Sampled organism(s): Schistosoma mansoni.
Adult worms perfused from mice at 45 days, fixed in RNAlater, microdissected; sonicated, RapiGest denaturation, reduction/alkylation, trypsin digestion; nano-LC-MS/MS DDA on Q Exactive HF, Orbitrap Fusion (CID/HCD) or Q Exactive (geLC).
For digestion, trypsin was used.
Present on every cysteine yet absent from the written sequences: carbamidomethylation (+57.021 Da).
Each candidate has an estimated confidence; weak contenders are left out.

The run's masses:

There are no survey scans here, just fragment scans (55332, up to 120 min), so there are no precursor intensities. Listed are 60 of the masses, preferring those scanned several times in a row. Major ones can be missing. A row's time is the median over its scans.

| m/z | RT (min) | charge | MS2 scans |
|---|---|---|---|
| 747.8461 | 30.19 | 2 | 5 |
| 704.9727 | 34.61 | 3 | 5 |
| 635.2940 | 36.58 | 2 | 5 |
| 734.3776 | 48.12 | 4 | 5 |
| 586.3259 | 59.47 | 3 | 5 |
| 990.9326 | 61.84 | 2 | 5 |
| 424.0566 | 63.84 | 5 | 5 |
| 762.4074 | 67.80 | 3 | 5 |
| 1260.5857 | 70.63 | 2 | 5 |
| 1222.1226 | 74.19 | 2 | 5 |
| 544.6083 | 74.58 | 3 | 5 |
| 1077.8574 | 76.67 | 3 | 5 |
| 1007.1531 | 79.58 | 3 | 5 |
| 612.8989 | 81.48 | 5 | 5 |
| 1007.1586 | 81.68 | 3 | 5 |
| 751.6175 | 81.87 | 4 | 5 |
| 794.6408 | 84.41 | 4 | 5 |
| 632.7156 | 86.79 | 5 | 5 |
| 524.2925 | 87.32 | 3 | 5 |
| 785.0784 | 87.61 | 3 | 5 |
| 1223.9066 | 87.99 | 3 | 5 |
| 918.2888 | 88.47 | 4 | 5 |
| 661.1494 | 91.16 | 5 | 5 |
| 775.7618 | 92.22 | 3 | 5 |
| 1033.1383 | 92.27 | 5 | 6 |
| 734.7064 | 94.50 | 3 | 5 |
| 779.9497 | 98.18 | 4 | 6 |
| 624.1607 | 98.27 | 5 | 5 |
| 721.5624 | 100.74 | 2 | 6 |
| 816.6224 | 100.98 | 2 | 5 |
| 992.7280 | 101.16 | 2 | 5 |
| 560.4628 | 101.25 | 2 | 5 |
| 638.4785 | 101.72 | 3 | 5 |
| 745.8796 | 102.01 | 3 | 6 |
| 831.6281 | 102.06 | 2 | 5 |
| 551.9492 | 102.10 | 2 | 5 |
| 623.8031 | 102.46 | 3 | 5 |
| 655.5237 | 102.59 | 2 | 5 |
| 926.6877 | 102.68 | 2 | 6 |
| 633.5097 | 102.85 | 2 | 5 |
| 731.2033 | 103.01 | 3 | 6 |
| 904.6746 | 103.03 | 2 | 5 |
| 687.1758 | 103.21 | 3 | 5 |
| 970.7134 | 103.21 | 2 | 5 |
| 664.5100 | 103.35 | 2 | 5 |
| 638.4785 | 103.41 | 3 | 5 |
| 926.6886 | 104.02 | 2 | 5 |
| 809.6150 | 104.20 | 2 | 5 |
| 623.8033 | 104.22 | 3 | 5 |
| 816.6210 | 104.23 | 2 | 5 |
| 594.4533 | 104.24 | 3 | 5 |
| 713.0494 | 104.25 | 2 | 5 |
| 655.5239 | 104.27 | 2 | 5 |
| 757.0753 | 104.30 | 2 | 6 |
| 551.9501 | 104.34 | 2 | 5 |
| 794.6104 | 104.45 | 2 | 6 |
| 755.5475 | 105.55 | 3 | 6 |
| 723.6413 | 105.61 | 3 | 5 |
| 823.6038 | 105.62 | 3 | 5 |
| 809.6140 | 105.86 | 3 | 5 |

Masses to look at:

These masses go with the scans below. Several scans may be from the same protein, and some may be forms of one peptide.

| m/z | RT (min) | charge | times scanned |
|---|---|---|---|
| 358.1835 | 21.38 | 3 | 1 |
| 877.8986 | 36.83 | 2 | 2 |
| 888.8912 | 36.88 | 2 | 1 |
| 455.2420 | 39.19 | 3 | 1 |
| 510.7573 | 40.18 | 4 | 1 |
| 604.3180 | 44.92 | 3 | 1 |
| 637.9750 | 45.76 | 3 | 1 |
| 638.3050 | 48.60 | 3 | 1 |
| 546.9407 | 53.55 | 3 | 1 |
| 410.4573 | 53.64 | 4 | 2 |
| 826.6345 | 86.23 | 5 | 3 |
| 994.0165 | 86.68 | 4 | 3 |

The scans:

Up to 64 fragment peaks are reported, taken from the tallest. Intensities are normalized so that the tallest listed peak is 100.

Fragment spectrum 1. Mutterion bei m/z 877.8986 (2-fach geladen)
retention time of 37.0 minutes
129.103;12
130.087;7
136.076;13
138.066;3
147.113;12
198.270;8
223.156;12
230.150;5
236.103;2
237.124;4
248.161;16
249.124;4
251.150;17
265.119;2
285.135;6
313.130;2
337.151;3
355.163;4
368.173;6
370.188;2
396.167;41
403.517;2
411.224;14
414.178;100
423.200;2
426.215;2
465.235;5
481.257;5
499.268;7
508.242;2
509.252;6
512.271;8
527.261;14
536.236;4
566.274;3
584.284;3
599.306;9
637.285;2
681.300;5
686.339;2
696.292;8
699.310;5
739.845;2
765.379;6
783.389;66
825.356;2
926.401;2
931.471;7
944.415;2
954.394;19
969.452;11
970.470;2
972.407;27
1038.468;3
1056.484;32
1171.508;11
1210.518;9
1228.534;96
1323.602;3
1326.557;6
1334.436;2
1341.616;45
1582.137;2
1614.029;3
Peptide call: EFHLGDSGEPSSTYTK
Posterior probability: 0.99
Assigned peaks: 147.113 y1, 248.161 y2, 411.224 y3, 512.271 y4, 599.306 y5, 686.339 y6, 783.389 y7, 969.452 y9, 1056.484 y10, 1171.508 y11, 1228.534 y12, 1341.616 y13, 739.845 y14^2, 414.178 b3, 527.261 b4, 584.284 b5, 699.310 b6, 972.407 b9, 129.103 y1-H2O, 130.087 y1-NH3, 230.150 y2-H2O, 765.379 y7-H2O, 1038.468 y10-H2O, 1210.518 y12-H2O, 1323.602 y13-H2O, 396.167 b3-H2O, 509.252 b4-H2O, 566.274 b5-H2O, 681.300 b6-H2O, 825.356 b8-H2O, 954.394 b9-H2O, 1326.557 b13-H2O, 249.124 a2, 499.268 a4, 944.415 a9, 223.156 int(HL-CO), 237.124 int(TY-CO), 251.150 int(HL), 265.119 int(TY), 285.135 int(FH), 423.200 int(HLGD), 536.236 int(PSSTY), 637.285 int(PSSTYT), 136.076 imm. Y

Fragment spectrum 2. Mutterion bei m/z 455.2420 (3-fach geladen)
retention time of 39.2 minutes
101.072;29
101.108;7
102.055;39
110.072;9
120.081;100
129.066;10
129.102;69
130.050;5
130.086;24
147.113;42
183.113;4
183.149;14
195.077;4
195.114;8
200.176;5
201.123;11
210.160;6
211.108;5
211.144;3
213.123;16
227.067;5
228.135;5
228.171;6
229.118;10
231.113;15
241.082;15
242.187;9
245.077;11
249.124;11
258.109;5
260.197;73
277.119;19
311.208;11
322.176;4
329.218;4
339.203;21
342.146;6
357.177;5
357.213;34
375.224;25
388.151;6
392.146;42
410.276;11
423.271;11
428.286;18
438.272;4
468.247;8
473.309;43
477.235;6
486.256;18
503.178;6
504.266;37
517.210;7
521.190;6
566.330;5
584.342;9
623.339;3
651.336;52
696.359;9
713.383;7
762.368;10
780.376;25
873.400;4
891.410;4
Peptide call: KVEVQEFEDIK
Posterior probability: 0.99
Assigned peaks: 147.113 y1, 260.197 y2, 375.224 y3, 504.266 y4, 651.336 y5, 780.376 y6, 228.171 b2, 357.213 b3, 584.342 b5, 713.383 b6, 129.102 y1-H2O, 130.086 y1-NH3, 242.187 y2-H2O, 486.256 y4-H2O, 762.368 y6-H2O, 891.410 y7-NH3, 210.160 b2-H2O, 211.144 b2-NH3, 339.203 b3-H2O, 438.272 b4-H2O, 566.330 b5-H2O, 696.359 b6-NH3, 101.108 a1, 200.176 a2, 329.218 a3, 201.123 int(VE-CO), 211.108 int(VE-H2O), 227.067 int(ED-H2O), 228.135 int(VQ), 229.118 int(VE), 245.077 int(ED), 249.124 int(EF-CO), 258.109 int(QE), 277.119 int(EF), 357.177 int(EVQ), 392.146 int(FED), 521.190 int(EFED), 101.072 imm. Q, 102.055 imm. E, 120.081 imm. F

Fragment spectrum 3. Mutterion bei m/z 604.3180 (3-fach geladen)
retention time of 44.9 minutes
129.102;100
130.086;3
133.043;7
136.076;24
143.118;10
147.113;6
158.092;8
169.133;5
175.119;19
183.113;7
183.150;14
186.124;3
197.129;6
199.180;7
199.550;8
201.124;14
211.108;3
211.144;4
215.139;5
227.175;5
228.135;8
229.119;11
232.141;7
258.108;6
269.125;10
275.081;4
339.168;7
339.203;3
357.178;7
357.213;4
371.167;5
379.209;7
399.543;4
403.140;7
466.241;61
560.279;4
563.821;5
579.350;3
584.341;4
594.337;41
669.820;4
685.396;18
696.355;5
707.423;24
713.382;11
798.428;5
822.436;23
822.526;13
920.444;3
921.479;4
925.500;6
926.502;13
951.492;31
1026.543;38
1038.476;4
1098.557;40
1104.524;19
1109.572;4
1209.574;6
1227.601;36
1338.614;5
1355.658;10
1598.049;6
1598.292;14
Compared with scan 2, this peptide measures about 447.23 Da heavier. Recurring here: scan 2's b3, b5 and b6. Moved by the same mass: that scan's y1 to 594.337 (y5 here), y2 to 707.423 (y6 here), y4 to 951.492 (y8 here), y5 to 1098.557 (y9 here), y6 to 1227.601 (y10 here).
Peptide call: KVEVQEFEDIKSGFR
Posterior probability: 0.99
Assigned peaks: 175.119 y1, 379.209 y3, 466.241 y4, 594.337 y5, 707.423 y6, 951.492 y8, 1098.557 y9, 1227.601 y10, 1355.658 y11, 357.213 b3, 584.341 b5, 713.382 b6, 1104.524 b9, 158.092 y1-NH3, 669.820 y11-NH3^2, 211.144 b2-NH3, 339.203 b3-H2O, 696.355 b6-NH3, 201.124 int(VE-CO), 211.108 int(VE-H2O), 228.135 int(VQ), 229.119 int(VE), 258.108 int(QE), 339.168 int(EVQ-H2O), 357.178 int(EVQ)

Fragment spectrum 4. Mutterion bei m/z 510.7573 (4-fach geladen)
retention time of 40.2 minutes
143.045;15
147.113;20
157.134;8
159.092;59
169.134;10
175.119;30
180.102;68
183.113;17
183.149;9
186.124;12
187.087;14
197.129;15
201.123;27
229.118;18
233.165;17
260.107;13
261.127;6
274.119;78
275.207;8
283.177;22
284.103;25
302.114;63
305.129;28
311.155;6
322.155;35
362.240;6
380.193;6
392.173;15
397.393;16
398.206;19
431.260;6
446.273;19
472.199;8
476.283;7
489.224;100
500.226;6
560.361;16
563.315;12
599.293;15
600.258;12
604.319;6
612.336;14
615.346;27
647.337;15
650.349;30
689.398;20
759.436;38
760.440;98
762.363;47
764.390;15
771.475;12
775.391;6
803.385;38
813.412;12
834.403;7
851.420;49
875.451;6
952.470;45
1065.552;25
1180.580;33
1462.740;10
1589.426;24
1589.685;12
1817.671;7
Peptide call: IDWYPGKDLTSNSSNSKK
Posterior probability: 0.99
Assigned peaks: 147.113 y1, 275.207 y2, 362.240 y3, 476.283 y4, 563.315 y5, 650.349 y6, 764.390 y7, 851.420 y8, 952.470 y9, 1065.552 y10, 1180.580 y11, 1462.740 y14, 813.412 y15^2, 229.118 b2, 834.403 y8-NH3, 201.123 a2, 283.177 int(PGK), 398.206 int(PGKD), 612.336 int(PGKDLT), 159.092 imm. W

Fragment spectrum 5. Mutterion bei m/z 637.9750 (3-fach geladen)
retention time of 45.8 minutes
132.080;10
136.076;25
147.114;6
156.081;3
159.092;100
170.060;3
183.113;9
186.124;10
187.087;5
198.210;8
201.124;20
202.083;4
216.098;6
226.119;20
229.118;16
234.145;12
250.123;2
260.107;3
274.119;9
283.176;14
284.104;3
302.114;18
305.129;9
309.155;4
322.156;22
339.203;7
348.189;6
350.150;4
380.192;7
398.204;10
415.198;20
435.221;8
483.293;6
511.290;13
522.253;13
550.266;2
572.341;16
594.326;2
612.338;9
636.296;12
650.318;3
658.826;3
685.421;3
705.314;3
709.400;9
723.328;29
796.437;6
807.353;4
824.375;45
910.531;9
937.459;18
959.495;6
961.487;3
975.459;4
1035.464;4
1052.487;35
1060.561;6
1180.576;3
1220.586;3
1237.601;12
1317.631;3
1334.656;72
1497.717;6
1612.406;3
Relative to scan 4, this peptide measures about 128.10 Da lighter. Recurring here: that scan's b2 and y1. Shifted by that mass: that scan's y3 to 234.145 (y2 here), y4 to 348.189 (y3 here), y5 to 435.221 (y4 here), y6 to 522.253 (y5 here), y7 to 636.296 (y6 here).
Peptide call: IDWYPGKDLTSNSSNSK
Posterior probability: 0.99
Assigned peaks: 147.114 y1, 234.145 y2, 348.189 y3, 435.221 y4, 522.253 y5, 636.296 y6, 723.328 y7, 824.375 y8, 937.459 y9, 1052.487 y10, 1180.576 y11, 1237.601 y12, 1334.656 y13, 1497.717 y14, 229.118 b2, 415.198 b3, 975.459 b8, 705.314 y7-H2O, 807.353 y8-NH3, 1035.464 y10-NH3, 1220.586 y12-NH3, 1317.631 y13-NH3, 658.826 y13-H2O^2, 201.124 a2, 186.124 int(GK), 202.083 int(SN), 274.119 int(DW-CO), 283.176 int(PGK), 302.114 int(DW), 322.156 int(WY-CO), 350.150 int(WY), 398.204 int(PGKD), 511.290 int(PGKDL), 612.338 int(PGKDLT), 136.076 imm. Y, 159.092 imm. W

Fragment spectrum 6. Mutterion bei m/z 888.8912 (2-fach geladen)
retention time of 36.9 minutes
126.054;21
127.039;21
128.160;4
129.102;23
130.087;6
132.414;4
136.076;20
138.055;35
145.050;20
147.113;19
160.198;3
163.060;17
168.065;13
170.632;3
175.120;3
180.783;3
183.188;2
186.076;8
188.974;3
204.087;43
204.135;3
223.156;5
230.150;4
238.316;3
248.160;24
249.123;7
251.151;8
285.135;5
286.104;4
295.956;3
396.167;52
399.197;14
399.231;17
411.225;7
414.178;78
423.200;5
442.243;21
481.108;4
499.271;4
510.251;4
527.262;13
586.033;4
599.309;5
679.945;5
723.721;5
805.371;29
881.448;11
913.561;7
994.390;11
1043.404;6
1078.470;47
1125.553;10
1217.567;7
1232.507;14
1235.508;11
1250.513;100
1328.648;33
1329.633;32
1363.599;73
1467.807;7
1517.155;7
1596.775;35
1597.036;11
Compared with scan 1, this peptide measures about 21.99 Da heavier. Recurring here: scan 1's b3, b4, y1, y2, y3 and y5. Shifted by that mass: scan 1's b9 to 994.390, y10 to 1078.470, y12 to 1250.513, y13 to 1363.599.
Peptide call: EFHLGDSGEPSSTYTK, carrying a sodium ion in place of a proton (+21.982 Da) at an undetermined site
Posterior probability: 0.90
Assigned peaks: 147.113 y1, 248.160 y2, 411.225 y3, 599.309 y5, 1078.470 y10, 1250.513 y12, 1363.599 y13, 414.178 b3, 527.262 b4, 994.390 b9, 129.102 y1-H2O, 130.087 y1-NH3, 230.150 y2-H2O, 1232.507 y12-H2O, 396.167 b3-H2O, 249.123 a2, 223.156 int(HL-CO), 251.151 int(HL), 285.135 int(FH), 423.200 int(HLGD), 136.076 imm. Y

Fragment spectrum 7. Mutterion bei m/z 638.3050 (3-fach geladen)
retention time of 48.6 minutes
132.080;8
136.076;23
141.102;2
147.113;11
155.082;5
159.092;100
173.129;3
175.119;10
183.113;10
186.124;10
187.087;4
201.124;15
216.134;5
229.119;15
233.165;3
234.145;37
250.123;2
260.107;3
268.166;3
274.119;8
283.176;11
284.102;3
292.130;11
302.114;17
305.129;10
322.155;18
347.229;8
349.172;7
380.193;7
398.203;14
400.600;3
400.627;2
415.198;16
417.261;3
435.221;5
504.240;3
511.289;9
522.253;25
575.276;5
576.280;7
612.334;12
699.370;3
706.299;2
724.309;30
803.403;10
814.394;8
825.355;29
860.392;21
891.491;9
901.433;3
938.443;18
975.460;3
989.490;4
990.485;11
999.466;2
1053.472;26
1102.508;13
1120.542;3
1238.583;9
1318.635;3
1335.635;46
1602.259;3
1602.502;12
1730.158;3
Relative to scan 5, the neutral mass is about 0.99 Da heavier. Shared peaks include scan 5's b2, b3, b8, y1, y2, y4 and y5. Shifted by that mass: scan 5's y7 to 724.309, y8 to 825.355, y9 to 938.443, y10 to 1053.472, y12 to 1238.583.
Peptide call: IDWYPGKDLTSN(+0.98)SSNSK
Posterior probability: 0.95
Assigned peaks: 147.113 y1, 234.145 y2, 435.221 y4, 522.253 y5, 724.309 y7, 825.355 y8, 938.443 y9, 1053.472 y10, 1238.583 y12, 1335.635 y13, 229.119 b2, 415.198 b3, 975.460 b8, 216.134 y2-H2O, 504.240 y5-H2O, 706.299 y7-H2O, 201.124 a2, 155.082 int(PG), 186.124 int(GK), 274.119 int(DW-CO), 283.176 int(PGK), 302.114 int(DW), 398.203 int(PGKD), 511.289 int(PGKDL), 612.334 int(PGKDLT), 136.076 imm. Y, 159.092 imm. W

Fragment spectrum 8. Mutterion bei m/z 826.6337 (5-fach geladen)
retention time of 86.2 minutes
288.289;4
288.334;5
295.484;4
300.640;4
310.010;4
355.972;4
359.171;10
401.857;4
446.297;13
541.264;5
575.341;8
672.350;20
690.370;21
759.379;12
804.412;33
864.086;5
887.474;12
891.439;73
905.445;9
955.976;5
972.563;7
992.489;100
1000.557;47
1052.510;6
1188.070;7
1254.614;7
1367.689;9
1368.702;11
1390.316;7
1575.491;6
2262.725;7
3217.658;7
Peptide call: RCELISKIPNFWLTTFINHPQLSDLLTSNDESVLK
Posterior probability: 0.90
Assigned peaks: 446.297 y4, 575.341 y5, 690.370 y6, 804.412 y7, 891.439 y8, 992.489 y9, 672.350 b5, 759.379 b6, 887.474 b7, 1000.557 b8, 541.264 b4-H2O, 972.563 a8, 359.171 int(PNF)

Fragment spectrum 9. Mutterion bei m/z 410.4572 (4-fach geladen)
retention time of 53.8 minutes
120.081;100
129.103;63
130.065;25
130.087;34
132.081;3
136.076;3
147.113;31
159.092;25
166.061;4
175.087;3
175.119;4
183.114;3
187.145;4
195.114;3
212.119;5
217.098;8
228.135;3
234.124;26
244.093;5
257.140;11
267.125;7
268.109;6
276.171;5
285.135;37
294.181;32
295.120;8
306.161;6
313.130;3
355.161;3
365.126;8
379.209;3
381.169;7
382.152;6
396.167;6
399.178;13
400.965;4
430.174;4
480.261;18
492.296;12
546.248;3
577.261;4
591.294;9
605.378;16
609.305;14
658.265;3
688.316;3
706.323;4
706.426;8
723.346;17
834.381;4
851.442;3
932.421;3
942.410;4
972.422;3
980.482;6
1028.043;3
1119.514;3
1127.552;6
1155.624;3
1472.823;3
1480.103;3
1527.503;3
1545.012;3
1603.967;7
Peptide call: INFHFEKNEWFK
Posterior probability: 0.99
Assigned peaks: 147.113 y1, 294.181 y2, 480.261 y3, 609.305 y4, 723.346 y5, 851.442 y6, 980.482 y7, 1127.552 y8, 228.135 b2, 306.161 b7^3, 129.103 y1-H2O, 130.087 y1-NH3, 276.171 y2-H2O, 591.294 y4-H2O, 706.323 y5-NH3, 244.093 int(NE), 257.140 int(FH-CO), 285.135 int(FH), 399.178 int(NFH), 430.174 int(NEW), 546.248 int(NFHF), 120.081 imm. F, 159.092 imm. W

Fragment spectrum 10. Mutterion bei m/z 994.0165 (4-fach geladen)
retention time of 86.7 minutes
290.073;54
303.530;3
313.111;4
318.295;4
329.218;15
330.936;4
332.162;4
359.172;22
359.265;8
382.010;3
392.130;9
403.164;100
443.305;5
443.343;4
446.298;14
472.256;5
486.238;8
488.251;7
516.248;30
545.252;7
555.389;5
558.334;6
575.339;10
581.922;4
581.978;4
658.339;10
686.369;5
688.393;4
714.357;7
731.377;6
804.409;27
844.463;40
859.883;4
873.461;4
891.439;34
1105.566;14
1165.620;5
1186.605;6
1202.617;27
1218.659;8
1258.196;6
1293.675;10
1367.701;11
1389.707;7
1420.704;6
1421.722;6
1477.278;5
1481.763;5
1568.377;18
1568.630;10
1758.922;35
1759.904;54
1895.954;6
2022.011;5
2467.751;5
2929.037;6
Compared with scan 8, the neutral mass is about 156.10 Da lighter. Recurring here: that scan's y4, y5, y7 and y8. Moved by the same mass: that scan's b5 to 516.248 (b4 here), b7 to 731.377 (b6 here), b8 to 844.463 (b7 here).
Peptide call: CELISKIPNFWLTTFINHPQLSDLLTSNDESVLK
Posterior probability: 0.90
Assigned peaks: 359.265 y3, 446.298 y4, 575.339 y5, 804.409 y7, 891.439 y8, 1105.566 y10, 1218.659 y11, 1420.704 y13, 1758.922 y16, 1895.954 y17, 403.164 b3, 516.248 b4, 731.377 b6, 844.463 b7, 1202.617 b10, 658.339 y12-H2O^2, 714.357 b6-NH3, 488.251 a4, 329.218 int(ISK), 359.172 int(PNF), 472.256 int(IPNF), 545.252 int(PNFW)

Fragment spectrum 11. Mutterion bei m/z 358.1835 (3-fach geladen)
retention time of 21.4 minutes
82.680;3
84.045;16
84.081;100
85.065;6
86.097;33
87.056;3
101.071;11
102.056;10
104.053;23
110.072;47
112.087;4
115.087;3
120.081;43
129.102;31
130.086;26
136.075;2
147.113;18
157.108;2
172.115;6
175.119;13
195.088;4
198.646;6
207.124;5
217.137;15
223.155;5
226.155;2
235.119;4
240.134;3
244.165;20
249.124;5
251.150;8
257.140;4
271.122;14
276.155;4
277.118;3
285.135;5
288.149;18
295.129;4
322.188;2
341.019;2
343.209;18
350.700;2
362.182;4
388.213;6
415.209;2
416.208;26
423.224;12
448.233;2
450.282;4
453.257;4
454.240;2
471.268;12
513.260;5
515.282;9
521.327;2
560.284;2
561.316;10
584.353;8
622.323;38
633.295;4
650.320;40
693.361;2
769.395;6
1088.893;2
Peptide call: MRQPHFEK
Posterior probability: 0.99
Assigned peaks: 147.113 y1, 276.155 y2, 423.224 y3, 560.284 y4, 288.149 b2, 416.208 b3, 513.260 b4, 650.320 b5, 129.102 y1-H2O, 130.086 y1-NH3, 271.122 b2-NH3, 633.295 b5-NH3, 388.213 a3, 622.323 a5, 84.045 imm. E-H2O, 84.081 imm. K-NH3, 101.071 imm. Q, 102.056 imm. E, 104.053 imm. M, 110.072 imm. H, 112.087 imm. R-NH3, 120.081 imm. F

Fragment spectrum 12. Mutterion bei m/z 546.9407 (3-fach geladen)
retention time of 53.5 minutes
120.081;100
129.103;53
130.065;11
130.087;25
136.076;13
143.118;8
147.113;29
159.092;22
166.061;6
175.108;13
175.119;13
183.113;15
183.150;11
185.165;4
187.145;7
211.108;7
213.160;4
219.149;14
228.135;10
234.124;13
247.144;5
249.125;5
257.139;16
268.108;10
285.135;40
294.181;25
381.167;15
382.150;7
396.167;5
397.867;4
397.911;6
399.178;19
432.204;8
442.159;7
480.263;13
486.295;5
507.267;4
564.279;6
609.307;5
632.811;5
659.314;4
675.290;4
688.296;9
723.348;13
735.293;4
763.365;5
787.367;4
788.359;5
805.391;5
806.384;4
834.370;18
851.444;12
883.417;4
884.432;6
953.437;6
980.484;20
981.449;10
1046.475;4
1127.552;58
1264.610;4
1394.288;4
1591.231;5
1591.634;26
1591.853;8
Same neutral mass as scan 9, in a different charge state and at about the same time. Recurring here: scan 9's y1, y2, y3, y4, y5, y6, y7 and y8.
Peptide call: INFHFEKNEWFK
Posterior probability: 0.99
Assigned peaks: 147.113 y1, 294.181 y2, 480.263 y3, 609.307 y4, 723.348 y5, 851.444 y6, 980.484 y7, 1127.552 y8, 564.279 y8^2, 1264.610 y9, 632.811 y9^2, 763.365 y11^2, 228.135 b2, 129.103 y1-H2O, 130.087 y1-NH3, 211.108 b2-NH3, 257.139 int(FH-CO), 285.135 int(FH), 399.178 int(NFH), 432.204 int(FHF), 120.081 imm. F, 159.092 imm. W

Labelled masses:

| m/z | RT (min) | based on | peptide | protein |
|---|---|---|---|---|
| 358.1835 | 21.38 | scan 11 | MRQPHFEK | Set, putative (G4LY72) |
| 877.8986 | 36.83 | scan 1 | EFHLGDSGEPSSTYTK | Set, putative (G4LY72) |
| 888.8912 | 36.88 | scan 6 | EFHLGDSGEPSSTYTK with a sodium ion in place of a proton (+21.982 Da) (unlocalised) | Set, putative (G4LY72) |
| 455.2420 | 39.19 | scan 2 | KVEVQEFEDIK | Set, putative (G4LY72) |
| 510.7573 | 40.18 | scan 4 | IDWYPGKDLTSNSSNSKK | Set, putative (G4LY72) |
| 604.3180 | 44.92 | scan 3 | KVEVQEFEDIKSGFR | Set, putative (G4LY72) |
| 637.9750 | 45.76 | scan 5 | IDWYPGKDLTSNSSNSK | Set, putative (G4LY72) |
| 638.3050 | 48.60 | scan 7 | IDWYPGKDLTSN(+0.98)SSNSK | Set, putative (G4LY72) |
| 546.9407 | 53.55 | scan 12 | INFHFEKNEWFK | Set, putative (G4LY72) |
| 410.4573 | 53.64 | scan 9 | INFHFEKNEWFK | Set, putative (G4LY72) |
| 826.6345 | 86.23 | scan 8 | RCELISKIPNFWLTTFINHPQLSDLLTSNDESVLK | Set, putative (G4LY72) |
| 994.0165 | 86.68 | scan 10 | CELISKIPNFWLTTFINHPQLSDLLTSNDESVLK | Set, putative (G4LY72) |

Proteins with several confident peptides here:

- Scans 1, 2, 3, 4, 5, 6, 7, 8, 9, 10, 11 and 12: 9 peptides of Set, putative (G4LY72). These scans cover residues 58-100, 104-130 and 137-170 of its 254 residues.